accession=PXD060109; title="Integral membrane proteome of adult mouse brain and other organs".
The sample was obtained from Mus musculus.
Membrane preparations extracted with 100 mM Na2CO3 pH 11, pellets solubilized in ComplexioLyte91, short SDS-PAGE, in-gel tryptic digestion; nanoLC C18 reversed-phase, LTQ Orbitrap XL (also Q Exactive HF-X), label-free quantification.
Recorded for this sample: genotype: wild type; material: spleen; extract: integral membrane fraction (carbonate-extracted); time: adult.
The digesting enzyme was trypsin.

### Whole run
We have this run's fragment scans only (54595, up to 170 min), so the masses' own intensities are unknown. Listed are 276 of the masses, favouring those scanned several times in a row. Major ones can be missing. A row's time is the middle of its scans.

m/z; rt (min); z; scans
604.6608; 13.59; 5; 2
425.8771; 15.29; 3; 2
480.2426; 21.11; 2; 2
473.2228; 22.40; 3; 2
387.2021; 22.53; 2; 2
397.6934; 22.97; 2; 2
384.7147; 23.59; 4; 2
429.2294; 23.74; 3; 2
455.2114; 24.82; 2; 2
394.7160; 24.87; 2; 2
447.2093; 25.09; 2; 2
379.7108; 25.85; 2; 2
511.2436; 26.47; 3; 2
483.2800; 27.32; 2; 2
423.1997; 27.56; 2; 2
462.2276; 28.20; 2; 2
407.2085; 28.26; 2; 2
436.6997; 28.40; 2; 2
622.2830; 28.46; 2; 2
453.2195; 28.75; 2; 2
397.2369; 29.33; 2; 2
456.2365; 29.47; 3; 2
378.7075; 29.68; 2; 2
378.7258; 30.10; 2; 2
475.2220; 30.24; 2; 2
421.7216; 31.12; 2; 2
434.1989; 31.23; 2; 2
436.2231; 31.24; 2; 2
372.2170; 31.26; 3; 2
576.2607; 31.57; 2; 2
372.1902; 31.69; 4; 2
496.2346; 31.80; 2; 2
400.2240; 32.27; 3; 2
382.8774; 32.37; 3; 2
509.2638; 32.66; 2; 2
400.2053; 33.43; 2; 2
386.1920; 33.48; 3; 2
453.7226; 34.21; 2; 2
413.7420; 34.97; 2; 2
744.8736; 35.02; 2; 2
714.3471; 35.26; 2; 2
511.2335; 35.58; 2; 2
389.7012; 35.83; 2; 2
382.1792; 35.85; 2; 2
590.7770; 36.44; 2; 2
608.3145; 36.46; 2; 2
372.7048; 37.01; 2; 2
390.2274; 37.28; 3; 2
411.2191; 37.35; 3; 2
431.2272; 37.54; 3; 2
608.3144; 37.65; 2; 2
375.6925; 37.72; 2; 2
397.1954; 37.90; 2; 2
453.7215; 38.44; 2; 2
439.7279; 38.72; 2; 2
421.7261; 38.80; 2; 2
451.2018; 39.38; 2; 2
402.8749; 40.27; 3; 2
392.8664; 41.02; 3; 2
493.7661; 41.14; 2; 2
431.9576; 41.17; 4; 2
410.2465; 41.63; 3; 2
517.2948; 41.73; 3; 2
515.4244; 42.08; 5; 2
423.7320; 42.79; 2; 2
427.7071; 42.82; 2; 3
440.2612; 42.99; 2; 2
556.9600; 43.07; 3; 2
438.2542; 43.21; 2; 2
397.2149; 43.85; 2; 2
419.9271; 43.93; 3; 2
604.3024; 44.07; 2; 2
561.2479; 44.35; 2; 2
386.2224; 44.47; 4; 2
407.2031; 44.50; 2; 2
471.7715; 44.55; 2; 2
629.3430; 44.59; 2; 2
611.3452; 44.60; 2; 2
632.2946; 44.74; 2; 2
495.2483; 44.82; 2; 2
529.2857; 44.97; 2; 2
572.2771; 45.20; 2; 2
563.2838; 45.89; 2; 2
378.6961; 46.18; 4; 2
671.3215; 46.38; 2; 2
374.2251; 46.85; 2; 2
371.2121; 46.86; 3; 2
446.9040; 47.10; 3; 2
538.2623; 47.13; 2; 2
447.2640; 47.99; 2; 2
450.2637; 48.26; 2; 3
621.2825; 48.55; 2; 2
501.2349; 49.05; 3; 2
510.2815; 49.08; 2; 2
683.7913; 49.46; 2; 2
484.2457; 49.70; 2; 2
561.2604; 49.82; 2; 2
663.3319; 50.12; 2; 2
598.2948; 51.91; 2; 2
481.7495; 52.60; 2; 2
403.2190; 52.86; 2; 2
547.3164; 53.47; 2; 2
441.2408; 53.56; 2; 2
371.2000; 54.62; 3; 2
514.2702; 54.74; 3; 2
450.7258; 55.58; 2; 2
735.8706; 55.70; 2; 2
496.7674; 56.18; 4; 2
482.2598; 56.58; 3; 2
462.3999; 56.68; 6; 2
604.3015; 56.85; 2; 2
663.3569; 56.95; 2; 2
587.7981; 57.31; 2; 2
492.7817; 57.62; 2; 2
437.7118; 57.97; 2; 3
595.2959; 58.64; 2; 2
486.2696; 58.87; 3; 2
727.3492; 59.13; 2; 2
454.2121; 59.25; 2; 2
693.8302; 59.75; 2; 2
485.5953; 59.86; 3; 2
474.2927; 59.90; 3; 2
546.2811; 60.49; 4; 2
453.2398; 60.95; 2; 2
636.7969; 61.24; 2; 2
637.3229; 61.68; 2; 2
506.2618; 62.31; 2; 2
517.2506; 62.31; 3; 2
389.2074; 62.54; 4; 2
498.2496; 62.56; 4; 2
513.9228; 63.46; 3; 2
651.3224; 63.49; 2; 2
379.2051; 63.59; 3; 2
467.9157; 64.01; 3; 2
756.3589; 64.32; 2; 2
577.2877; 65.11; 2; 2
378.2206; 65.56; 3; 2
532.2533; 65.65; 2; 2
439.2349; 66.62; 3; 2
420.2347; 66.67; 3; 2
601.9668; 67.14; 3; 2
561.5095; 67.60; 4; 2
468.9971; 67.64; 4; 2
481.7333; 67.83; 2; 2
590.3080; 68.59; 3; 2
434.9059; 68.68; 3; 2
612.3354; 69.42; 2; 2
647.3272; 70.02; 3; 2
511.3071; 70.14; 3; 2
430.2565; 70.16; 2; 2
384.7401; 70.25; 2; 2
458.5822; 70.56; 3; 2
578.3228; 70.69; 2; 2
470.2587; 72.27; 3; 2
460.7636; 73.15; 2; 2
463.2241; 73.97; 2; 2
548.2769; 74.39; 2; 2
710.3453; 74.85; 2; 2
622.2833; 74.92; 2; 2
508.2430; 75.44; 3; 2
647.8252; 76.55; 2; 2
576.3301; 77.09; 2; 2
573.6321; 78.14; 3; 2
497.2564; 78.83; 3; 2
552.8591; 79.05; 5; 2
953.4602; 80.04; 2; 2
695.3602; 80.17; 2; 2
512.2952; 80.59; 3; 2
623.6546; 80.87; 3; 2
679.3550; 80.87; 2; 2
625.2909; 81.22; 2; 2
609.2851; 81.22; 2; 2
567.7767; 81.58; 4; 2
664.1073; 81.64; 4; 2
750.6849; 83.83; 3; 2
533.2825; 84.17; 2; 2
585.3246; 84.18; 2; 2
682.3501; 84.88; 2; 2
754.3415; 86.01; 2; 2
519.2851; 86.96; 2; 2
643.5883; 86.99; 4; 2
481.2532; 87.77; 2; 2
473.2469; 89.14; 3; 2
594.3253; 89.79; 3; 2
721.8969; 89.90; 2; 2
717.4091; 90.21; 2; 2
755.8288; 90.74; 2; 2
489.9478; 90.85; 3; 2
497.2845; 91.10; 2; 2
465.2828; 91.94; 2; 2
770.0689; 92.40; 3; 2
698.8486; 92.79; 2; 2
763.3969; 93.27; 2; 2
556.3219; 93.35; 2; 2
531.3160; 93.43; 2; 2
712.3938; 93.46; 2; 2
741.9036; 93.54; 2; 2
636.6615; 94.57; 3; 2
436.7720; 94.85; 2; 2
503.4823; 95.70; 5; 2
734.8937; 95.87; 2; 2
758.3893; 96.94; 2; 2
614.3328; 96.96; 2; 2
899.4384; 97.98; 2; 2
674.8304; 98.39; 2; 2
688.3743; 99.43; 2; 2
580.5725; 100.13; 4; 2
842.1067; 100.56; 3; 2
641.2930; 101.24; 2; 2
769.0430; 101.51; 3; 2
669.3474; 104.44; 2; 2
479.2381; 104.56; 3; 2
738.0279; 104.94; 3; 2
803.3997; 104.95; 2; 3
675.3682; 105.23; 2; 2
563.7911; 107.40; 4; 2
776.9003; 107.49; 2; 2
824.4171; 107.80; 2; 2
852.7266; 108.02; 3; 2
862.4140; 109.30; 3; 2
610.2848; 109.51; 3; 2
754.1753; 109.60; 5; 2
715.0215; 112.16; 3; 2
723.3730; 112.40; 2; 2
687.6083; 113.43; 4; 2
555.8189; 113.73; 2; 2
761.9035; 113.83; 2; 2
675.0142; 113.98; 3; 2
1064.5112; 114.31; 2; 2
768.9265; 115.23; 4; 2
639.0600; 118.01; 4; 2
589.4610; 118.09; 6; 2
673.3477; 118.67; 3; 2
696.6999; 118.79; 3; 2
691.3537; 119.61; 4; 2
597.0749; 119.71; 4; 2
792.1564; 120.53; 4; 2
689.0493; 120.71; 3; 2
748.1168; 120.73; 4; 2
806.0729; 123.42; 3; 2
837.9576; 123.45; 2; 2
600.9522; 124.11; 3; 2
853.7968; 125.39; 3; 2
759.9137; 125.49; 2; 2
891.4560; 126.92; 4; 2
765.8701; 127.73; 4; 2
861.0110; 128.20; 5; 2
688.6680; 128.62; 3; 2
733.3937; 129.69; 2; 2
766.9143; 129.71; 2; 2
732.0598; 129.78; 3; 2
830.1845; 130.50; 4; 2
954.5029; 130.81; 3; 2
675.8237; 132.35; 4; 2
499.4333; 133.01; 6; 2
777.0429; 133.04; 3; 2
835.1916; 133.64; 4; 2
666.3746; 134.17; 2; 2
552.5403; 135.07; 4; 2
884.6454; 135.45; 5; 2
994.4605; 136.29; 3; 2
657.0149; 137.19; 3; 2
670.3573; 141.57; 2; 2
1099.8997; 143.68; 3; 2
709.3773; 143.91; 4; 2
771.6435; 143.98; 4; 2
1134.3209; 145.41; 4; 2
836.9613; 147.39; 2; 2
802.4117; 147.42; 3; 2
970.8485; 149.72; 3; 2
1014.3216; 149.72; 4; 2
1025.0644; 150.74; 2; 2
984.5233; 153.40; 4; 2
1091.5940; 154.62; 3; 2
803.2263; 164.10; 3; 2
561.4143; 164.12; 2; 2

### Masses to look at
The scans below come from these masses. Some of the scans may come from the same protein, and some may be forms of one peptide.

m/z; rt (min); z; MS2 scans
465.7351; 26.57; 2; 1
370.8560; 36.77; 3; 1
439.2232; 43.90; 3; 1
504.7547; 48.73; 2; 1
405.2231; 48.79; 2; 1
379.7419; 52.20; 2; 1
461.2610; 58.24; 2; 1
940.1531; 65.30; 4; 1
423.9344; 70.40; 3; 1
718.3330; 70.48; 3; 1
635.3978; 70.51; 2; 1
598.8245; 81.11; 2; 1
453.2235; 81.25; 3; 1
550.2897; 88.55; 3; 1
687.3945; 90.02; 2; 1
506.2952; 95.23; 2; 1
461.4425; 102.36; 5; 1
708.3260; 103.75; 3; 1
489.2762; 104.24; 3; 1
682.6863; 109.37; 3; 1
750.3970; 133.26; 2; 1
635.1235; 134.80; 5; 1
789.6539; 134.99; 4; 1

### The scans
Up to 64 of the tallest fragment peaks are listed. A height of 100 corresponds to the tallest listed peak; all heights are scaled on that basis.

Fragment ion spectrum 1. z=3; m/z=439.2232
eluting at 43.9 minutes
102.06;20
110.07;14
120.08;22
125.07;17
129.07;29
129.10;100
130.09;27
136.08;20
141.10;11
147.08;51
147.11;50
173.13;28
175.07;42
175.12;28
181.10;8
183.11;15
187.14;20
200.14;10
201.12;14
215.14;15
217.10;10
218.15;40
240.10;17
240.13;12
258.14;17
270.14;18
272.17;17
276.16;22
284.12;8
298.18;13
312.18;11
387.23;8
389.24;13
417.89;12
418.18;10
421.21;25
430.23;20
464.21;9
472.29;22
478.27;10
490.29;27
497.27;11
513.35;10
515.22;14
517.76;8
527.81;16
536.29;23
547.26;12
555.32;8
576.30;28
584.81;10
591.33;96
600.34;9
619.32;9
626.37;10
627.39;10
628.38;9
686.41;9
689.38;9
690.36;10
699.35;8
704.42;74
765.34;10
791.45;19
Labelled peaks:
| m/z | ion |
|---|---|
| 147.11 | y1 +K |
| 218.15 | y2 +A |
| 536.29 | y10^2 |
| 584.81 | y11^2 +P |
| 129.10 | y1-18 |
| 130.09 | y1-17 |
| 200.14 | y2-18 |
| 201.12 | y2-17 |
| 576.30 | y11-17^2 |
| 181.10 | b2-64 |
| 217.10 | a2 |
| 417.89 | p-64^3 |
| 102.06 | Imm-E |
Hits:
1. M[+15.9949]PPGEIKVDDAK: 90%
Protein: NADH dehydrogenase [ubiquinone] iron-sulfur protein 2, mitochondrial (Ndufs2, Q91WD5)
Another precursor seems to contribute: KC[+57.0215]EPIAM[+15.9949]TVPR/3 at m/z 439.89, with y1 175.12, y2 272.17, b3 418.18, y4 472.29, b4 515.22, y5 619.32, y6 690.36, b6 699.35

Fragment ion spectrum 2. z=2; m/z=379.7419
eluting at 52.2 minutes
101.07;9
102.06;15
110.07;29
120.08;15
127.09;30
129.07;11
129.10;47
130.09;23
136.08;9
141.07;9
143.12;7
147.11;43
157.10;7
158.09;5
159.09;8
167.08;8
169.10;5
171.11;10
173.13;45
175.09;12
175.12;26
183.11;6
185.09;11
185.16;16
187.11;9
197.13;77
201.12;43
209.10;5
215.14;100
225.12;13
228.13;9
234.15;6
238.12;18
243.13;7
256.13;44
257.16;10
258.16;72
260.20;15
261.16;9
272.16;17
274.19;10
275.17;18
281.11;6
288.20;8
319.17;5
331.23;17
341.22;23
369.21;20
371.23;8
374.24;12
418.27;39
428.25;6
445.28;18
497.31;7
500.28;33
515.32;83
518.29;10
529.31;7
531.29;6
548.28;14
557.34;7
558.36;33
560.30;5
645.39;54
Labelled peaks:
| m/z | ion |
|---|---|
| 147.11 | y1 +K |
| 275.17 | y2 +Q |
| 374.24 | y3 +V |
| 445.28 | y4 +A |
| 558.36 | y5 +L |
| 645.39 | y6 +S |
| 201.12 | b2 +IS |
| 129.10 | y1-18 |
| 130.09 | y1-17 |
| 257.16 | y2-18 |
| 428.25 | y4-17 |
| 183.11 | b2-18 |
| 173.13 | a2 |
| 371.23 | p-17^2 |
| 272.16 | SLA internal |
| 101.07 | Imm-Q |
Hits:
1. ISLAVQK: 90%
2. LAVGSALK: 5%

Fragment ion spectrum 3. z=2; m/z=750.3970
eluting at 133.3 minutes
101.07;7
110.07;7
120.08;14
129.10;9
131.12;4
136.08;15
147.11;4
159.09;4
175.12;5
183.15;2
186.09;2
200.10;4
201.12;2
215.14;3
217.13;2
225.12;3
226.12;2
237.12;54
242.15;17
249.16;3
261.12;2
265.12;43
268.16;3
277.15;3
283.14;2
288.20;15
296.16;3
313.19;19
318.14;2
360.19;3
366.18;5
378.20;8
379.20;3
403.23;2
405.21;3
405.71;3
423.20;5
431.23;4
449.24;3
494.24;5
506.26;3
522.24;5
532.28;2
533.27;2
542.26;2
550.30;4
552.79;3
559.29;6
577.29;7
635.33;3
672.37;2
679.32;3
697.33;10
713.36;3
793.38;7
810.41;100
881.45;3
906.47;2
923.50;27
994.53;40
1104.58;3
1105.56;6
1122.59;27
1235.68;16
Labelled peaks:
| m/z | ion |
|---|---|
| 288.20 | y2 +RL |
| 403.23 | y3 +D |
| 550.30 | y4 +F |
| 713.36 | y5 +Y |
| 810.41 | y6 +P |
| 405.71 | y6^2 |
| 923.50 | y7 +L |
| 994.53 | y8 +A |
| 1122.59 | y9 +Q |
| 1235.68 | y10 +L |
| 265.12 | b2 +TY |
| 378.20 | b3 +L |
| 506.26 | b4 +Q |
| 577.29 | b5 +A |
| 533.27 | y4-17 |
| 793.38 | y6-17 |
| 906.47 | y7-17 |
| 1104.58 | y9-18 |
| 1105.56 | y9-17 |
| 552.79 | y9-18^2 |
| 360.19 | b3-18 |
| 559.29 | b5-18 |
| 672.37 | b6-18 |
| 237.12 | a2 |
| 200.10 | QA internal |
| 242.15 | LQ internal |
| 249.16 | YL-28 internal |
| 261.12 | PY internal |
| 277.15 | YL internal |
| 313.19 | LQA internal |
| 405.21 | YLQ internal |
| 679.32 | PYFDR internal |
| 101.07 | Imm-Q |
| 120.08 | Imm-F |
| 136.08 | Imm-Y |
Hits:
1. TYLQALPYFDRL: 99%
Protein: NADH dehydrogenase [ubiquinone] iron-sulfur protein 2, mitochondrial (Ndufs2, Q91WD5)

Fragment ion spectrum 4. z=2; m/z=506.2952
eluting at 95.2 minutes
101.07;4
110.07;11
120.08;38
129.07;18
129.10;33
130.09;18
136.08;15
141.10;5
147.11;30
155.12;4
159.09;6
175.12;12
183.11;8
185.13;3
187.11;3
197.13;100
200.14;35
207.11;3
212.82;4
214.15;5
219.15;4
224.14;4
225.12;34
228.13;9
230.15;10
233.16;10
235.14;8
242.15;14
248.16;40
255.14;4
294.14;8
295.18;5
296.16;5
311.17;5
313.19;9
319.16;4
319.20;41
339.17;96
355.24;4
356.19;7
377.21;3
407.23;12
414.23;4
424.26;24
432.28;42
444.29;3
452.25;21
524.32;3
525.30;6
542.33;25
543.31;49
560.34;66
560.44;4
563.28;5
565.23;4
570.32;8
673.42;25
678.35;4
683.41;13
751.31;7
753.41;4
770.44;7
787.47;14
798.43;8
Labelled peaks:
| m/z | ion |
|---|---|
| 147.11 | y1 +K |
| 248.16 | y2 +T |
| 319.20 | y3 +A |
| 432.28 | y4 +L |
| 560.34 | y5 +Q |
| 673.42 | y6 +I |
| 787.47 | y7 +N |
| 225.12 | b2 +[-17.0265]-QI |
| 339.17 | b3 +N |
| 452.25 | b4 +I |
| 129.10 | y1-18 |
| 130.09 | y1-17 |
| 230.15 | y2-18 |
| 542.33 | y5-18 |
| 543.31 | y5-17 |
| 770.44 | y7-17 |
| 207.11 | b2-18 |
| 563.28 | b5-17 |
| 197.13 | a2 |
| 311.17 | a3 |
| 424.26 | a4 |
| 185.13 | LA internal |
| 200.14 | IN-28 internal |
| 214.15 | IQ-28 internal |
| 228.13 | IN internal |
| 242.15 | IQ internal |
| 313.19 | QLA internal |
| 355.24 | IQL internal |
| 356.19 | NIQ internal |
| 101.07 | Imm-Q |
Hits:
1. [-17.0265]-QINIQLATK: 99%
Protein: Voltage-gated hydrogen channel 1 (Hvcn1, Q3U2S8)

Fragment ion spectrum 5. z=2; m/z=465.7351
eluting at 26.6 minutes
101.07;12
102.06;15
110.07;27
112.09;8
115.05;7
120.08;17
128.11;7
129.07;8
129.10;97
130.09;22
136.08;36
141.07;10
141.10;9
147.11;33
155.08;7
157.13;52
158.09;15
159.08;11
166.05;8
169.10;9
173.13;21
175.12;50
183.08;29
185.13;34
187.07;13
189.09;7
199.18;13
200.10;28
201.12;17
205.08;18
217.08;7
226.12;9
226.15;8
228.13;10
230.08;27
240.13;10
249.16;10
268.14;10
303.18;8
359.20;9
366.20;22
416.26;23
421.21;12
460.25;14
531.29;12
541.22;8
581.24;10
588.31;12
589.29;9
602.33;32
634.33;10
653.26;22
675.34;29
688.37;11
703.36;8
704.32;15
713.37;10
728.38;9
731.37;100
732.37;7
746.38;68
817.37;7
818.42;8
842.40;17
Labelled peaks:
| m/z | ion |
|---|---|
| 175.12 | y1 +R |
| 303.18 | y2 +Q |
| 416.26 | y3 +L |
| 531.29 | y4 +D |
| 602.33 | y5 +A |
| 731.37 | y6 +E |
| 200.10 | b2 +AQ |
| 158.09 | y1-17 |
| 842.40 | y7-17 |
| 421.21 | y7-18^2 |
| 183.08 | b2-17 |
| 101.07 | Imm-Q |
| 102.06 | Imm-E |
| 112.09 | Imm-R-17 |
Hits:
1. AQEADLQR: 99%
Protein: Zinc finger CCCH-type with G patch domain-containing protein (Zgpat, Q8VDM1)

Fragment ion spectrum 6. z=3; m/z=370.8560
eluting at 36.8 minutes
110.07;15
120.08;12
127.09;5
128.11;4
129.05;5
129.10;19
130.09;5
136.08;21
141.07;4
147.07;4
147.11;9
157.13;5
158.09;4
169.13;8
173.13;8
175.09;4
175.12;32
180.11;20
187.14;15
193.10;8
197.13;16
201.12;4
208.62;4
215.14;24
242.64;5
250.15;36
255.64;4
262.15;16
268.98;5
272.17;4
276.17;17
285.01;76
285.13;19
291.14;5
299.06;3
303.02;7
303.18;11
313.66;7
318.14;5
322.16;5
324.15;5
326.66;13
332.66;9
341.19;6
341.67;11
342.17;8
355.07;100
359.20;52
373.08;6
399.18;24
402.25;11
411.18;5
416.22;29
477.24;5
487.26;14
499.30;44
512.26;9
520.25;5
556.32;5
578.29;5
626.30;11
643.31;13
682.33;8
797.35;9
Labelled peaks:
| m/z | ion |
|---|---|
| 175.12 | y1 +R |
| 276.17 | y2 +T |
| 682.33 | y6 |
| 341.67 | y6^2 |
| 797.35 | y7 +D |
| 399.18 | y7^2 |
| 201.12 | b2 +VT |
| 158.09 | y1-17 |
| 332.66 | y6-18^2 |
| 173.13 | a2 |
| 110.07 | Imm-H |
Hits:
1. VTLDGPHDTR: 99%
Protein: Receptor-transporting protein 4 (Rtp4, Q9ER80)

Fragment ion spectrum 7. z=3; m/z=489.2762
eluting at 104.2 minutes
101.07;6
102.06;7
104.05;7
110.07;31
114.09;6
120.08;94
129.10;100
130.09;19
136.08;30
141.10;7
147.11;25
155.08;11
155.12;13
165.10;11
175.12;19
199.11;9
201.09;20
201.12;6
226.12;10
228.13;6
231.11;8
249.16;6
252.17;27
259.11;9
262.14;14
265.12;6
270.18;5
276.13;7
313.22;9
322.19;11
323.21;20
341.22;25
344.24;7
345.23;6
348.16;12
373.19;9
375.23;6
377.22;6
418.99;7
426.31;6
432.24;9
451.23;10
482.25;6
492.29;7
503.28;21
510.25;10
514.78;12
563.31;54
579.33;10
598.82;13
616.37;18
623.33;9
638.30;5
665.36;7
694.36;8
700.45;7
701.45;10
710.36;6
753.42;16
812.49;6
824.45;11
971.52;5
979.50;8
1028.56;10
Labelled peaks:
| m/z | ion |
|---|---|
| 147.11 | y1 +K |
| 262.14 | y2 +D |
| 432.24 | y4 +GL |
| 503.28 | y5 +A |
| 616.37 | y6 +L |
| 753.42 | y7 +H |
| 377.22 | y7^2 |
| 824.45 | y8 +A |
| 971.52 | y9 +F |
| 1028.56 | y10 +G |
| 514.78 | y10^2 |
| 563.31 | y11^2 +P |
| 598.82 | y12^2 +A |
| 270.18 | b2 +[+27.9949]-IK |
| 341.22 | b3 +A |
| 129.10 | y1-18 |
| 130.09 | y1-17 |
| 252.17 | b2-18 |
| 323.21 | b3-18 |
| 114.09 | a1 |
| 313.22 | a3 |
| 155.08 | PG internal |
| 226.12 | APG internal |
| 276.13 | GFA internal |
| 322.19 | AHL internal |
| 373.19 | APGF internal |
| 510.25 | PGFAH internal |
| 623.33 | PGFAHL internal |
| 110.07 | Imm-H |
| 120.08 | Imm-F |
Hits:
1. [+27.9949]-IKAPGFAHLAGLDK: 65%
2. IK[+27.9949]APGFAHLAGLDK: 25%
Protein: NADH dehydrogenase [ubiquinone] iron-sulfur protein 2, mitochondrial (Ndufs2, Q91WD5)

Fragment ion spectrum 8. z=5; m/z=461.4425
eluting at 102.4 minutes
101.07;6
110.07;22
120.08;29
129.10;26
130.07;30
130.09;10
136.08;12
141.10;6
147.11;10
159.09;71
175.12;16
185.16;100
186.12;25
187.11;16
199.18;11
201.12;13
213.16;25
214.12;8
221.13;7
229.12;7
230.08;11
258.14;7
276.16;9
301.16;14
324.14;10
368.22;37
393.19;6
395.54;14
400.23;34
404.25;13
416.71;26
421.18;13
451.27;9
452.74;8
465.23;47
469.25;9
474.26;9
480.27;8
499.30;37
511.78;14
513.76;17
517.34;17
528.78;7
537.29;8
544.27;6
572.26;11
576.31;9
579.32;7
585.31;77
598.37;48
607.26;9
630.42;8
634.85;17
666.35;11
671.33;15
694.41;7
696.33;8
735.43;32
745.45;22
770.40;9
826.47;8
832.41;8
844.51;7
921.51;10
Labelled peaks:
| m/z | ion |
|---|---|
| 147.11 | y1 +K |
| 276.16 | y2 +E |
| 404.25 | y3 +K |
| 517.34 | y4 +L |
| 630.42 | y5 +I |
| 745.45 | y6 +D |
| 844.51 | y7 +V |
| 480.27 | y8^2 +D |
| 537.29 | y9^2 +N |
| 129.10 | y1-18 |
| 130.09 | y1-17 |
| 258.14 | y2-18 |
| 528.78 | y9-17^2 |
| 421.18 | b4-18 |
| 607.26 | b5-18 |
| 832.41 | b7-18 |
| 416.71 | b7-18^2 |
| 465.23 | b8-18^2 |
| 513.76 | b9-18^2 |
| 110.07 | Imm-H |
| 159.09 | Imm-W |
Hits:
1. ETAHWKPPPWNDVDILKEK: 99%
Protein: NADH dehydrogenase [ubiquinone] iron-sulfur protein 2, mitochondrial (Ndufs2, Q91WD5)

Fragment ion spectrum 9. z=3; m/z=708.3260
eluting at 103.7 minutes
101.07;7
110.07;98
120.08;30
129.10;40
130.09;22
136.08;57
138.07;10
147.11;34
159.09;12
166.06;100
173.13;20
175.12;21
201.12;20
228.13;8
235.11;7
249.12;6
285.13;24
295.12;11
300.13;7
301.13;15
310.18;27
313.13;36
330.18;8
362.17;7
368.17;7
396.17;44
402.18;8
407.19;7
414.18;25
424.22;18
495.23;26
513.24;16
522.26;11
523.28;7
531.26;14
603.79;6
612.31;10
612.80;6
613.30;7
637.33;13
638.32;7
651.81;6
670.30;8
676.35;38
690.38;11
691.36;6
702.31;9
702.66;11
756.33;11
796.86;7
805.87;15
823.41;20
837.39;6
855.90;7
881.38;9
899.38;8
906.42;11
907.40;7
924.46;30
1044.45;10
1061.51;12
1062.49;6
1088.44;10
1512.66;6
Labelled peaks:
| m/z | ion |
|---|---|
| 147.11 | y1 +K |
| 310.18 | y2 +Y |
| 424.22 | y3 +N |
| 523.28 | y4 +V |
| 637.33 | y5 +N |
| 823.41 | y6 +W |
| 924.46 | y7 +T |
| 1061.51 | y8 +H |
| 531.26 | y8^2 |
| 612.80 | y9^2 +Y |
| 670.30 | y10^2 +D |
| 756.33 | y12^2 +GD |
| 805.87 | y13^2 +V |
| 166.06 | b1 +[+27.9949]-H |
| 313.13 | b2 +F |
| 414.18 | b3 +T |
| 513.24 | b4 +V |
| 612.31 | b5 +V |
| 899.38 | b8 +GDD |
| 907.40 | b15^2 |
| 129.10 | y1-18 |
| 130.09 | y1-17 |
| 407.19 | y3-17 |
| 522.26 | y8-18^2 |
| 603.79 | y9-18^2 |
| 796.86 | y13-18^2 |
| 295.12 | b2-18 |
| 396.17 | b3-18 |
| 495.23 | b4-18 |
| 881.38 | b8-18 |
| 1044.45 | b9-18 |
| 138.07 | a1 |
| 285.13 | a2 |
| 173.13 | TV-28 internal |
| 201.12 | TV internal |
| 249.12 | FT internal |
| 301.13 | YH internal |
| 402.18 | YHT internal |
| 110.07 | Imm-H |
| 120.08 | Imm-F |
| 136.08 | Imm-Y |
| 159.09 | Imm-W |
Hits:
1. [+27.9949]-HFTVVGDDYHTWNVNYK: 90%
Protein: Voltage-gated hydrogen channel 1 (Hvcn1, Q3U2S8)

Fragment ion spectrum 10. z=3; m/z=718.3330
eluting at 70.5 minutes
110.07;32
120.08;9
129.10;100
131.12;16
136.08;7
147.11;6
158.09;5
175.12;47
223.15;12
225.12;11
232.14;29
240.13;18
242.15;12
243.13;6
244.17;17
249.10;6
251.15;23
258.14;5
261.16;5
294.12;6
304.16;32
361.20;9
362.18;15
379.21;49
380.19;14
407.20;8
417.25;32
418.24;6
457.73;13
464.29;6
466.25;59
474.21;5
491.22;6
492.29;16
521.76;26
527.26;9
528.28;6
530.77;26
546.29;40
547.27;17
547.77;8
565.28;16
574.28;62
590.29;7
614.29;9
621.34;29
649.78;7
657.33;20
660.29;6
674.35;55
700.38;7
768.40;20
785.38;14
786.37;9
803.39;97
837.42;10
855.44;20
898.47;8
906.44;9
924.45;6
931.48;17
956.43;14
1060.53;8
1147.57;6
Labelled peaks:
| m/z | ion |
|---|---|
| 175.12 | y1 +R |
| 304.16 | y2 +E |
| 417.25 | y3 +I |
| 546.29 | y4 +E |
| 674.35 | y5 +Q |
| 803.39 | y6 +E |
| 931.48 | y7 +K |
| 466.25 | y7^2 |
| 1060.53 | y8 +E |
| 530.77 | y8^2 |
| 574.28 | y9^2 +S |
| 649.78 | y10^2 +C[+47.9847] |
| 956.43 | y15^2 |
| 242.15 | b2 +IQ |
| 379.21 | b3 +H |
| 492.29 | b4 +L |
| 621.34 | b5 +E |
| 768.40 | b6 +F |
| 855.44 | b7 +S |
| 158.09 | y1-17 |
| 528.28 | y4-18 |
| 785.38 | y6-18 |
| 786.37 | y6-17 |
| 457.73 | y7-17^2 |
| 521.76 | y8-18^2 |
| 565.28 | y9-18^2 |
| 225.12 | b2-17 |
| 361.20 | b3-18 |
| 362.18 | b3-17 |
| 837.42 | b7-18 |
| 223.15 | HL-28 internal |
| 243.13 | LE internal |
| 251.15 | HL internal |
| 380.19 | HLE internal |
| 527.26 | HLEF internal |
| 110.07 | Imm-H |
| 120.08 | Imm-F |
Hits:
1. IQHLEFSC[+47.9847]SEKEQEIER: 90%
Protein: Voltage-gated hydrogen channel 1 (Hvcn1, Q3U2S8)

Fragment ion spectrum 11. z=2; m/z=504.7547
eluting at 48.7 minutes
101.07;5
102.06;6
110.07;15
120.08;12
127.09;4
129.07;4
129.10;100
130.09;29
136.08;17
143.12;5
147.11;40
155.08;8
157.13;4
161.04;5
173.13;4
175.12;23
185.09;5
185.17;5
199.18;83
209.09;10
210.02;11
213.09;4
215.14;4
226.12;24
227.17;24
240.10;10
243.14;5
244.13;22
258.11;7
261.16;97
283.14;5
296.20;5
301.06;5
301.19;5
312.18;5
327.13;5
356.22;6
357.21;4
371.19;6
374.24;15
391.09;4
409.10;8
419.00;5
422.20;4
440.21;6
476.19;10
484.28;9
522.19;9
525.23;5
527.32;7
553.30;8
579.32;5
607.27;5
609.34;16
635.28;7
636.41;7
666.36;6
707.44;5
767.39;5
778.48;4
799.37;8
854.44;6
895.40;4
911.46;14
Labelled peaks:
| m/z | ion |
|---|---|
| 147.11 | y1 +K |
| 261.16 | y2 +N |
| 374.24 | y3 +L |
| 525.23 | y4 +C[+47.9847] |
| 227.17 | b2 +II |
| 356.22 | b3 +E |
| 484.28 | b4 +Q |
| 635.28 | b5 +C[+47.9847] |
| 129.10 | y1-18 |
| 130.09 | y1-17 |
| 244.13 | y2-17 |
| 357.21 | y3-17 |
| 199.18 | a2 |
| 607.27 | a5 |
| 240.10 | EQ-18 internal |
| 258.11 | EQ internal |
| 371.19 | IEQ internal |
| 391.09 | EQC[+47.9847]-18 internal |
| 409.10 | EQC[+47.9847] internal |
| 522.19 | IEQC[+47.9847] internal |
| 101.07 | Imm-Q |
| 102.06 | Imm-E |
Hits:
1. IIEQC[+47.9847]LNK: 90%
Protein: NADH dehydrogenase [ubiquinone] iron-sulfur protein 2, mitochondrial (Ndufs2, Q91WD5)

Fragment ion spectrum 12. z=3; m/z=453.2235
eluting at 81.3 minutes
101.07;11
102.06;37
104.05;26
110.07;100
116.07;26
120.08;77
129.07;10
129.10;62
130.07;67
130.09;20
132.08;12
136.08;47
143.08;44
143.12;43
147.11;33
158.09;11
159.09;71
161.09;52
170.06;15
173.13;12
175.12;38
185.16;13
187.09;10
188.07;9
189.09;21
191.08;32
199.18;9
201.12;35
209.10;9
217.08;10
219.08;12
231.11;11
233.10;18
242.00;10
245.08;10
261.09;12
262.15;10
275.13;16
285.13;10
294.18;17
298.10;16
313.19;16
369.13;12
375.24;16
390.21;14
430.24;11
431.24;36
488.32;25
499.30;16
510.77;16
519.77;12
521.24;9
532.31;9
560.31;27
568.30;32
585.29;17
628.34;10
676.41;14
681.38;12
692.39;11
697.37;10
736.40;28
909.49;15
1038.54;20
Labelled peaks:
| m/z | ion |
|---|---|
| 147.11 | y1 +K |
| 294.18 | y2 +F |
| 431.24 | y3 +H |
| 568.30 | y4 +H |
| 681.38 | y5 +I |
| 909.49 | y7 +S[+27.9949]L |
| 1038.54 | y8 +E |
| 519.77 | y8^2 |
| 585.29 | y9^2 +M |
| 189.09 | b2 +TS |
| 129.10 | y1-18 |
| 130.09 | y1-17 |
| 510.77 | y8-18^2 |
| 161.09 | a2 |
| 102.06 | Imm-E |
| 104.05 | Imm-M |
| 110.07 | Imm-H |
| 120.08 | Imm-F |
Hits:
1. TSMES[+27.9949]LIHHFK: 90%
Protein: NADH dehydrogenase [ubiquinone] iron-sulfur protein 2, mitochondrial (Ndufs2, Q91WD5)

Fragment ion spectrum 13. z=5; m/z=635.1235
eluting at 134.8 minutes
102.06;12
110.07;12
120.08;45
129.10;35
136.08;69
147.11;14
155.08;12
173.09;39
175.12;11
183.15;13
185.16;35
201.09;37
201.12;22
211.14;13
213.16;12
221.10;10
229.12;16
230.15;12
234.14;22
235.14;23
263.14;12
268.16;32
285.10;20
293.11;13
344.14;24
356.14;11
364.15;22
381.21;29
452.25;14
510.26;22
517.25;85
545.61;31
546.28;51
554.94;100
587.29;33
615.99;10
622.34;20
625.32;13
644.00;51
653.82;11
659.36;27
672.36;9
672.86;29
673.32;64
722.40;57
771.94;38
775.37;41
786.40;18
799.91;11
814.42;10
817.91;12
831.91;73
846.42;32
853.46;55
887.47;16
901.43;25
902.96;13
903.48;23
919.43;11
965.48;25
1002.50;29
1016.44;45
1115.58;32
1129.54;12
Labelled peaks:
| m/z | ion |
|---|---|
| 147.11 | y1 +K |
| 234.14 | y2 +S |
| 381.21 | y3 +F |
| 510.26 | y4 +E |
| 673.32 | y5 +Y |
| 786.40 | y6 +I |
| 901.43 | y7 +D |
| 1016.44 | y8 +D |
| 1129.54 | y9 +L |
| 285.10 | b2 +M[+15.9949]H |
| 356.14 | b3 +A |
| 653.82 | b12^2 |
| 775.37 | b14^2 +QD |
| 517.25 | b14^3 |
| 831.91 | b15^2 +L |
| 554.94 | b15^3 |
| 587.29 | b16^3 +P |
| 965.48 | b18^2 +LG |
| 644.00 | b18^3 |
| 129.10 | y1-18 |
| 221.10 | b2-64 |
| 155.08 | PG internal |
| 183.15 | LP-28 internal |
| 201.12 | DL-28 internal |
| 211.14 | LP internal |
| 229.12 | DL internal |
| 268.16 | PLG internal |
| 293.11 | YE internal |
| 344.14 | LDD internal |
| 364.15 | EFS internal |
| 102.06 | Imm-E |
| 110.07 | Imm-H |
| 120.08 | Imm-F |
| 136.08 | Imm-Y |
Hits:
1. M[+15.9949]HAAYIRPGGVHQDLPLGLLDDIYEFSK: 99%
Protein: NADH dehydrogenase [ubiquinone] iron-sulfur protein 2, mitochondrial (Ndufs2, Q91WD5)

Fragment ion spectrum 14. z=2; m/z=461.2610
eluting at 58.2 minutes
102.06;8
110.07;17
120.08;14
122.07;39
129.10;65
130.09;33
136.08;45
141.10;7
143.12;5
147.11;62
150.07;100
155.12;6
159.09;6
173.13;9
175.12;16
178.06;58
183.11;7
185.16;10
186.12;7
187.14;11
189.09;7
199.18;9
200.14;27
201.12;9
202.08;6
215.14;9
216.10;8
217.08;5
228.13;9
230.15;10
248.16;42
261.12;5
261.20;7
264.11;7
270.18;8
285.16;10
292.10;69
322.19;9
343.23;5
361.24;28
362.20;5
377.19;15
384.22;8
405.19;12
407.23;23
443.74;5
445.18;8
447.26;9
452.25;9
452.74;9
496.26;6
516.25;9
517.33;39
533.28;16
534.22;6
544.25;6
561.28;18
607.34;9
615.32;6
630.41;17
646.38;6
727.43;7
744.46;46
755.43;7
Labelled peaks: none
Hits: no peptide assigned

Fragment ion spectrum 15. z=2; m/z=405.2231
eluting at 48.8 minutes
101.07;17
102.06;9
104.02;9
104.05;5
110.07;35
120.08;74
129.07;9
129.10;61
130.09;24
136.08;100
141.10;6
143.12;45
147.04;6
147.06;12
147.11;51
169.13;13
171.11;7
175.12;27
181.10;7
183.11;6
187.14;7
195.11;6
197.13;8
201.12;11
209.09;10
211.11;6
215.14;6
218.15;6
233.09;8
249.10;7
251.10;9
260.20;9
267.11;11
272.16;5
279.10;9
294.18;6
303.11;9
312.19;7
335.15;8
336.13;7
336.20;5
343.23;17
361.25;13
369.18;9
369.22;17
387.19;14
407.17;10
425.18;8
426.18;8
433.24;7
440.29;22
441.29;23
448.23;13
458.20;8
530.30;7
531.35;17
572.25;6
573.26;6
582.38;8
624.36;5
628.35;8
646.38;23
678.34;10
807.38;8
Labelled peaks:
| m/z | ion |
|---|---|
| 147.11 | y1 +K |
| 260.20 | y2 +I |
| 361.25 | y3 +T |
| 531.35 | y5 +AV |
| 646.38 | y6 +D |
| 279.10 | b2 +YD |
| 129.10 | y1-18 |
| 130.09 | y1-17 |
| 343.23 | y3-18 |
| 251.10 | a2 |
| 387.19 | DAVT internal |
| 136.08 | Imm-Y |
Hits:
1. YDAVTIK: 98%
Protein: Cytochrome c oxidase assembly protein COX16 homolog, mitochondrial (S2bpcox16, E9PVN6)

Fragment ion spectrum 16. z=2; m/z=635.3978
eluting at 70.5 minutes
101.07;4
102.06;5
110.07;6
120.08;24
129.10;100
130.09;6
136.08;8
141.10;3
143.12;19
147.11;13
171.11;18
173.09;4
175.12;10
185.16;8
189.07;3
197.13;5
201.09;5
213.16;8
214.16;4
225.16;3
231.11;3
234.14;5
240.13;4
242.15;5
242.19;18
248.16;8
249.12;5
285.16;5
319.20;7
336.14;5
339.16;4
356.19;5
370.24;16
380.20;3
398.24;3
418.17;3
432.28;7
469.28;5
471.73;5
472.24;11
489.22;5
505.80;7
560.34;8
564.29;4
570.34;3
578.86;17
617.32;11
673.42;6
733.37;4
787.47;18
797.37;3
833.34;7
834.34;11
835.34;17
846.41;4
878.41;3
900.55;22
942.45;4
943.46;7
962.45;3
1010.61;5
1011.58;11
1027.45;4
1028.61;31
Relative to scan 4, the neutral mass is about 258.21 Da heavier. The peaks in common include scan 4's y1, y2, y3, y4, y5, y6 and y7.
Labelled peaks:
| m/z | ion |
|---|---|
| 147.11 | y1 +K |
| 248.16 | y2 +T |
| 319.20 | y3 +A |
| 432.28 | y4 +L |
| 560.34 | y5 +Q |
| 673.42 | y6 +I |
| 787.47 | y7 +N |
| 900.55 | y8 +I |
| 1028.61 | y9 +Q |
| 578.86 | y10^2 +K |
| 242.19 | b2 +LK |
| 370.24 | b3 +Q |
| 129.10 | y1-18 |
| 130.09 | y1-17 |
| 1010.61 | y9-18 |
| 1011.58 | y9-17 |
| 505.80 | y9-18^2 |
| 570.34 | y10-17^2 |
| 225.16 | b2-17 |
| 356.19 | QIN internal |
| 101.07 | Imm-Q |
Hits:
1. LKQINIQLATK: 99%
Protein: Voltage-gated hydrogen channel 1 (Hvcn1, Q3U2S8)

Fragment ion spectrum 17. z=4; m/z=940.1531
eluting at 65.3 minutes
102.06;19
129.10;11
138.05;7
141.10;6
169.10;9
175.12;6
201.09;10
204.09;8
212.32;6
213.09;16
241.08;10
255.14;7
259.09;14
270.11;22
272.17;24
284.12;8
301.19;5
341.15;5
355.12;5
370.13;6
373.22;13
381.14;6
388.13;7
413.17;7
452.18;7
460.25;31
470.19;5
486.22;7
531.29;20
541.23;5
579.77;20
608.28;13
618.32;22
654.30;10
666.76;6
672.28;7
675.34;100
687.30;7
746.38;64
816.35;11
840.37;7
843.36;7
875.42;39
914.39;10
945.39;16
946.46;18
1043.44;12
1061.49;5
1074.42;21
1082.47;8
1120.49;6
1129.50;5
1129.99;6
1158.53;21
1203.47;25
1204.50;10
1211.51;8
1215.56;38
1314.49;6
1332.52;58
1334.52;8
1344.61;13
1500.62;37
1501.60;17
Labelled peaks:
| m/z | ion |
|---|---|
| 175.12 | y1 +R |
| 272.17 | y2 +P |
| 373.22 | y3 +T |
| 460.25 | y4 +S |
| 531.29 | y5 +A |
| 618.32 | y6 +S |
| 675.34 | y7 +G |
| 746.38 | y8 +A |
| 875.42 | y9 +E |
| 946.46 | y10 +A |
| 1061.49 | y11 +D |
| 1158.53 | y12 +P |
| 579.77 | y12^2 |
| 1215.56 | y13 +G |
| 608.28 | y13^2 |
| 1344.61 | y14 +E |
| 1129.50 | y24^2 |
| 687.30 | b5 |
| 816.35 | b6 +E |
| 945.39 | b7 +E |
| 1074.42 | b8 +E |
| 1203.47 | b9 +E |
| 1332.52 | b10 +E |
| 666.76 | b10^2 |
| 1500.62 | b12 +PA |
| 255.14 | y2-17 |
| 1120.49 | y24-18^2 |
| 1314.49 | b10-18 |
| 141.10 | PA-28 internal |
| 169.10 | PA internal |
| 201.09 | AE internal |
| 213.09 | PD internal |
| 241.08 | EE-18 internal |
| 259.09 | EE internal |
| 270.11 | GPD internal |
| 284.12 | EGP internal |
| 341.15 | GPDA internal |
| 370.13 | EEE-18 internal |
| 388.13 | EEE internal |
| 413.17 | PDAE internal |
| 541.23 | PDAEAG internal |
| 102.06 | Imm-E |
Hits:
1. KWENEEEEEEPAPTSAEGEGNAEGPDAEAGSASTPR: 99%
Protein: Voltage-gated hydrogen channel 1 (Hvcn1, Q3U2S8)

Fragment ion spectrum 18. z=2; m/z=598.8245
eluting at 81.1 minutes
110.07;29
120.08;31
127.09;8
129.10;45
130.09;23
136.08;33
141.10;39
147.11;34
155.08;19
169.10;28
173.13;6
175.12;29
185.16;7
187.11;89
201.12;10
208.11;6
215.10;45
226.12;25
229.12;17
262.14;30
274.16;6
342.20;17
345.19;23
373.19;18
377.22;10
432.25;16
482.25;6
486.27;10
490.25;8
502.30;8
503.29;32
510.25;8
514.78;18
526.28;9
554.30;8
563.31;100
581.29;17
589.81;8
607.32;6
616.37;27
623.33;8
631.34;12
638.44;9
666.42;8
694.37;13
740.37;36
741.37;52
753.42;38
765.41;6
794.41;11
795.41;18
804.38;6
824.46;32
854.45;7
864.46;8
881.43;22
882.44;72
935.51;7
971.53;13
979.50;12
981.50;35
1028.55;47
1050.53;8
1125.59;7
Labelled peaks:
| m/z | ion |
|---|---|
| 147.11 | y1 +K |
| 262.14 | y2 +D |
| 432.25 | y4 +GL |
| 503.29 | y5 +A |
| 616.37 | y6 +L |
| 753.42 | y7 +H |
| 377.22 | y7^2 |
| 824.46 | y8 +A |
| 971.53 | y9 +F |
| 486.27 | y9^2 |
| 1028.55 | y10 +G |
| 514.78 | y10^2 |
| 563.31 | y11^2 +P |
| 169.10 | b2 +AP |
| 226.12 | b3 +G |
| 373.19 | b4 +F |
| 694.37 | b7 +AHL |
| 765.41 | b8 +A |
| 935.51 | b10 +GL |
| 1050.53 | b11 +D |
| 129.10 | y1-18 |
| 130.09 | y1-17 |
| 554.30 | y11-18^2 |
| 208.11 | b3-18 |
| 141.10 | a2 |
| 345.19 | a4 |
| 589.81 | p-18^2 |
| 127.09 | PG-28 internal |
| 155.08 | PG internal |
| 201.12 | LD-28 internal |
| 229.12 | LD internal |
| 510.25 | PGFAH internal |
| 623.33 | PGFAHL internal |
| 110.07 | Imm-H |
| 120.08 | Imm-F |
Hits:
1. APGFAHLAGLDK: 99%
Protein: NADH dehydrogenase [ubiquinone] iron-sulfur protein 2, mitochondrial (Ndufs2, Q91WD5)

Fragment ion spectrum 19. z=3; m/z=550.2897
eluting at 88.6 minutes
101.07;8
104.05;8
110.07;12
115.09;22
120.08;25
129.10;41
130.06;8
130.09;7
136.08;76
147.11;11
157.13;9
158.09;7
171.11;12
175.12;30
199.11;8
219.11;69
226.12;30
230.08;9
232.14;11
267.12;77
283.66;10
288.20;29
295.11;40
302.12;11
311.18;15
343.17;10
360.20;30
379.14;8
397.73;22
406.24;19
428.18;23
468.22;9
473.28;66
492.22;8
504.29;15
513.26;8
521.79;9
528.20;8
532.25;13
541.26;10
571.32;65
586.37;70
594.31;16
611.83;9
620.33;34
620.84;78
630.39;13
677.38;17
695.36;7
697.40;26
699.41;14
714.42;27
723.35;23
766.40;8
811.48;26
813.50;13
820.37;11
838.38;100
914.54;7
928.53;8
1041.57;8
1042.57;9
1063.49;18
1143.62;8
Labelled peaks:
| m/z | ion |
|---|---|
| 175.12 | y1 +R |
| 232.14 | y2 +G |
| 360.20 | y3 +Q |
| 473.28 | y4 +L |
| 586.37 | y5 +L |
| 714.42 | y6 +Q |
| 811.48 | y7 +P |
| 406.24 | y7^2 |
| 311.18 | b3 +GPR |
| 594.31 | b5 +PW |
| 723.35 | b6 +E |
| 838.38 | b7 +D |
| 468.22 | b8^2 +P |
| 1063.49 | b9 +Q |
| 532.25 | b9^2 |
| 158.09 | y1-17 |
| 343.17 | y3-17 |
| 697.40 | y6-17 |
| 397.73 | y7-17^2 |
| 820.37 | b7-18 |
| 695.36 | a6 |
| 101.07 | Imm-Q |
Hits:
1. GPRPWEDPQLLQGR: 99%
Protein: Cytochrome c oxidase assembly protein COX16 homolog, mitochondrial (S2bpcox16, E9PVN6)

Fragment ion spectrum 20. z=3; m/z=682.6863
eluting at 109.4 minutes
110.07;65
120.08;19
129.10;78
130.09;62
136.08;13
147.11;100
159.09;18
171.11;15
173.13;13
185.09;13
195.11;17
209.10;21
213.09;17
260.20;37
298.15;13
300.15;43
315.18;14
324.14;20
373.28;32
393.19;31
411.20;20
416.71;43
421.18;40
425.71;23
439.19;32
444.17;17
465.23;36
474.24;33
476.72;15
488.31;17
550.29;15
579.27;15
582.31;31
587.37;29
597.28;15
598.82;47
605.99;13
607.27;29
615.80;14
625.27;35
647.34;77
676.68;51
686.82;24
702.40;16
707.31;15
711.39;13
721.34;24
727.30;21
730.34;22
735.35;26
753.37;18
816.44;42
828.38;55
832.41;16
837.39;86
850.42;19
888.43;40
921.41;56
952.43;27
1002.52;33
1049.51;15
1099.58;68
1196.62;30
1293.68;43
Against scan 8, this peptide measures about 257.14 Da lighter. Shared peaks include scan 8's y1. Moved by the same mass: scan 8's y4 to 260.20 (y2 here), y5 to 373.28 (y3 here), y6 to 488.31 (y4 here), y7 to 587.37 (y5 here).
Labelled peaks:
| m/z | ion |
|---|---|
| 147.11 | y1 +K |
| 260.20 | y2 +L |
| 373.28 | y3 +I |
| 488.31 | y4 +D |
| 587.37 | y5 +V |
| 702.40 | y6 +D |
| 816.44 | y7 +N |
| 1002.52 | y8 +W |
| 1099.58 | y9 +P |
| 550.29 | y9^2 |
| 1196.62 | y10 +P |
| 598.82 | y10^2 |
| 1293.68 | y11 +P |
| 647.34 | y11^2 |
| 711.39 | y12^2 +K |
| 582.31 | y14^3 +HW |
| 605.99 | y15^3 +A |
| 439.19 | b4 |
| 625.27 | b5 +W |
| 753.37 | b6 +K |
| 850.42 | b7 +P |
| 425.71 | b7^2 |
| 474.24 | b8^2 +P |
| 615.80 | b10^2 +PW |
| 730.34 | b12^2 +ND |
| 837.39 | b14^2 +VD |
| 129.10 | y1-18 |
| 130.09 | y1-17 |
| 213.09 | b2-18 |
| 421.18 | b4-18 |
| 607.27 | b5-18 |
| 735.35 | b6-18 |
| 832.41 | b7-18 |
| 416.71 | b7-18^2 |
| 465.23 | b8-18^2 |
| 721.34 | b12-18^2 |
| 828.38 | b14-18^2 |
| 411.20 | a4 |
| 597.28 | a5 |
| 676.68 | p-18^3 |
| 195.11 | PP internal |
| 209.10 | AH internal |
| 315.18 | WK internal |
| 324.14 | HW internal |
| 444.17 | NDVD internal |
| 707.31 | PPPWND internal |
| 727.30 | PWNDVD internal |
| 110.07 | Imm-H |
| 159.09 | Imm-W |
Hits:
1. ETAHWKPPPWNDVDILK: 99%
Protein: NADH dehydrogenase [ubiquinone] iron-sulfur protein 2, mitochondrial (Ndufs2, Q91WD5)

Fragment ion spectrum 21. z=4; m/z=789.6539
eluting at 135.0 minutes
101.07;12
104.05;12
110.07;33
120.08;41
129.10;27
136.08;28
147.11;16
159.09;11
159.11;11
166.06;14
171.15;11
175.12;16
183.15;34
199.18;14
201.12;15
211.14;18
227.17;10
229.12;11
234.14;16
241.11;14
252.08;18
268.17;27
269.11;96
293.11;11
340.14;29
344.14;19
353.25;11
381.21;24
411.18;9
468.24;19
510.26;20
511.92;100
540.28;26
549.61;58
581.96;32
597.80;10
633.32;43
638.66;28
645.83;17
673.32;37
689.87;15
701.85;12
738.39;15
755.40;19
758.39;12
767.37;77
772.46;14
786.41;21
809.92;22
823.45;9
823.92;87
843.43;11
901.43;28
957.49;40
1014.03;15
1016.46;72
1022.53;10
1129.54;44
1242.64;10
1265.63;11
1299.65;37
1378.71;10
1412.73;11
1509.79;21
Compared with scan 13, this peptide measures about 15.99 Da lighter. Shared peaks include scan 13's y2, y3, y4, y5, y6, y7, y8 and y9. Shifted by that mass, divided by the ion's charge: scan 13's b2 to 269.11, b3 to 340.14, b12^2 to 645.83, b14^2 to 767.37, b14^3 to 511.92.
Labelled peaks:
| m/z | ion |
|---|---|
| 147.11 | y1 +K |
| 234.14 | y2 +S |
| 381.21 | y3 +F |
| 510.26 | y4 +E |
| 673.32 | y5 +Y |
| 786.41 | y6 +I |
| 901.43 | y7 +D |
| 1016.46 | y8 +D |
| 1129.54 | y9 +L |
| 1299.65 | y11 +GL |
| 1412.73 | y12 +L |
| 1509.79 | y13 +P |
| 755.40 | y13^2 |
| 269.11 | b2 +MH |
| 340.14 | b3 +A |
| 411.18 | b4 +A |
| 843.43 | b7 +YIR |
| 645.83 | b12^2 |
| 767.37 | b14^2 +QD |
| 511.92 | b14^3 |
| 823.92 | b15^2 +L |
| 549.61 | b15^3 |
| 581.96 | b16^3 +P |
| 957.49 | b18^2 +LG |
| 638.66 | b18^3 |
| 1014.03 | b19^2 +L |
| 129.10 | y1-18 |
| 241.11 | a2 |
| 183.15 | LP-28 internal |
| 199.18 | LL-28 internal |
| 201.12 | DL-28 internal |
| 211.14 | LP internal |
| 227.17 | LL internal |
| 229.12 | DL internal |
| 268.17 | PLG internal |
| 293.11 | YE internal |
| 344.14 | LDD internal |
| 101.07 | Imm-Q |
| 104.05 | Imm-M |
| 110.07 | Imm-H |
| 120.08 | Imm-F |
| 136.08 | Imm-Y |
Hits:
1. MHAAYIRPGGVHQDLPLGLLDDIYEFSK: 99%
Protein: NADH dehydrogenase [ubiquinone] iron-sulfur protein 2, mitochondrial (Ndufs2, Q91WD5)

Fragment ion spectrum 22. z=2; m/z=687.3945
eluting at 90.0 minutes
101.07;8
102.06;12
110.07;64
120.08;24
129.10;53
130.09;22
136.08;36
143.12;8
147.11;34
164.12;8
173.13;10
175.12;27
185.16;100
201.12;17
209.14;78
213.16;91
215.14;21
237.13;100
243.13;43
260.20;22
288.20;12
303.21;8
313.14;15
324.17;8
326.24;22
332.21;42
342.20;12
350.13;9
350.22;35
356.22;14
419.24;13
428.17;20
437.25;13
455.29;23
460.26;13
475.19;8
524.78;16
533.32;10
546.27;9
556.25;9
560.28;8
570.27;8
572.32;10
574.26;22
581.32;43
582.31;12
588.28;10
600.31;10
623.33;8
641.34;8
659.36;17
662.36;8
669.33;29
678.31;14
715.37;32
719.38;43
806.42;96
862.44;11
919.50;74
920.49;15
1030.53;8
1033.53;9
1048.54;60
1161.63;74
Labelled peaks:
| m/z | ion |
|---|---|
| 147.11 | y1 +K |
| 303.21 | y2 +R |
| 533.32 | y4 +MV |
| 662.36 | y5 +E |
| 719.38 | y6 +G |
| 806.42 | y7 +S |
| 919.50 | y8 +L |
| 460.26 | y8^2 |
| 1048.54 | y9 +E |
| 524.78 | y9^2 |
| 1161.63 | y10 +L |
| 581.32 | y10^2 |
| 213.16 | b2 +LV |
| 326.24 | b3 +L |
| 455.29 | b4 +E |
| 129.10 | y1-18 |
| 130.09 | y1-17 |
| 1030.53 | y9-18 |
| 185.16 | a2 |
| 173.13 | LS-28 internal |
| 201.12 | LS internal |
| 215.14 | LE-28 internal |
| 243.13 | LE internal |
| 342.20 | VLE internal |
| 356.22 | LEL internal |
| 102.06 | Imm-E |
Hits:
1. LVLELSGEMVRK: 99%
Protein: NADH dehydrogenase [ubiquinone] iron-sulfur protein 2, mitochondrial (Ndufs2, Q91WD5)

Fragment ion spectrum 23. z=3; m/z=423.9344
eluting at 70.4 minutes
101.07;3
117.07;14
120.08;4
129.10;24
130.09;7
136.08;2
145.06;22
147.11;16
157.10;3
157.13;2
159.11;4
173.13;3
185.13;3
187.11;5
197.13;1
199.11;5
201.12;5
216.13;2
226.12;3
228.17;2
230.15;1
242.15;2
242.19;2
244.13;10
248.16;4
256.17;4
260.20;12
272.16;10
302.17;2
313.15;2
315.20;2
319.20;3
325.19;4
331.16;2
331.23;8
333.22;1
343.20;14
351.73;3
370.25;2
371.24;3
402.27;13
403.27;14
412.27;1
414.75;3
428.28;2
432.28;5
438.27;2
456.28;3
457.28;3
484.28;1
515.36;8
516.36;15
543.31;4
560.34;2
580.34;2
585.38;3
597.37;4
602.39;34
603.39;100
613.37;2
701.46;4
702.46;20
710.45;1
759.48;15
The same neutral mass as scan 16, in a different charge state and at about the same time. The peaks in common include scan 16's b2, b3, y1, y2, y3, y4 and y5.
Labelled peaks:
| m/z | ion |
|---|---|
| 147.11 | y1 +K |
| 248.16 | y2 +T |
| 319.20 | y3 +A |
| 432.28 | y4 +L |
| 560.34 | y5 +Q |
| 242.19 | b2 +LK |
| 370.25 | b3 +Q |
| 597.37 | b5 +IN |
| 710.45 | b6 +I |
| 129.10 | y1-18 |
| 130.09 | y1-17 |
| 230.15 | y2-18 |
| 302.17 | y3-17 |
| 543.31 | y5-17 |
| 272.16 | y5-17^2 |
| 580.34 | b5-17 |
| 101.07 | Imm-Q |
Hits:
1. LKQINIQLATK: 90%
Protein: Voltage-gated hydrogen channel 1 (Hvcn1, Q3U2S8)
Another precursor seems to contribute: SGVSLAALK/2 at m/z 423.26, with b2 145.06, b3 244.13, y2 260.20, b4 331.16, y3 331.23, y4 402.27, y5 515.36, y6 602.39

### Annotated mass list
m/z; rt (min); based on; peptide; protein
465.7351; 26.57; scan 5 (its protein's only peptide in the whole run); AQEADLQR; Zgpat (rests on one peptide)
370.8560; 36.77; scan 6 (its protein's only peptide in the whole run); VTLDGPHDTR; Rtp4 (rests on one peptide)
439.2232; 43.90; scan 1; M[+15.9949]PPGEIKVDDAK; Ndufs2
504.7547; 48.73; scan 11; IIEQC[+47.9847]LNK; Ndufs2
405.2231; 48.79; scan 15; YDAVTIK; S2bpcox16
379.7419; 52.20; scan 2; ISLAVQK; -
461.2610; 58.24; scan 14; unknown; -
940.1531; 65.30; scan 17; KWENEEEEEEPAPTSAEGEGNAEGPDAEAGSASTPR; Hvcn1
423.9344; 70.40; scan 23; LKQINIQLATK; Hvcn1
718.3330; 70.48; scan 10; IQHLEFSC[+47.9847]SEKEQEIER; Hvcn1
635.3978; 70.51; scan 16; LKQINIQLATK; Hvcn1
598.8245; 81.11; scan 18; APGFAHLAGLDK; Ndufs2
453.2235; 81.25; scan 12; TSMES[+27.9949]LIHHFK; Ndufs2
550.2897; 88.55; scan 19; GPRPWEDPQLLQGR; S2bpcox16
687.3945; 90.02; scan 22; LVLELSGEMVRK; Ndufs2
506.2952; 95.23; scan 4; [-17.0265]-QINIQLATK; Hvcn1
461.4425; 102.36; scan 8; ETAHWKPPPWNDVDILKEK; Ndufs2
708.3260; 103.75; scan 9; [+27.9949]-HFTVVGDDYHTWNVNYK; Hvcn1
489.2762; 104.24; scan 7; [+27.9949]-IKAPGFAHLAGLDK (site uncertain); Ndufs2
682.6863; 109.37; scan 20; ETAHWKPPPWNDVDILK; Ndufs2
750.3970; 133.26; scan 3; TYLQALPYFDRL; Ndufs2
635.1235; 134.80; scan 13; M[+15.9949]HAAYIRPGGVHQDLPLGLLDDIYEFSK; Ndufs2
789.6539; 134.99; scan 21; MHAAYIRPGGVHQDLPLGLLDDIYEFSK; Ndufs2

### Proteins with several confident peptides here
- Scans 1, 3, 7, 8, 11, 12, 13, 18, 20, 21 and 22: 10 peptides of NADH dehydrogenase [ubiquinone] iron-sulfur protein 2, mitochondrial (Ndufs2, Q91WD5). These scans cover residues 57-75, 97-108, 128-139, 222-249, 343-362, 373-383 and 424-437 of its 463 residues.
- Scans 4, 9, 10, 16, 17 and 23: 5 peptides of Voltage-gated hydrogen channel 1 (Hvcn1, Q3U2S8). These scans cover residues 27-79 and 227-254 of its 269 residues.
- Scans 15 and 19: 2 peptides of Cytochrome c oxidase assembly protein COX16 homolog, mitochondrial (S2bpcox16, E9PVN6). These scans cover residues 117-123 and 159-172 of its 182 residues.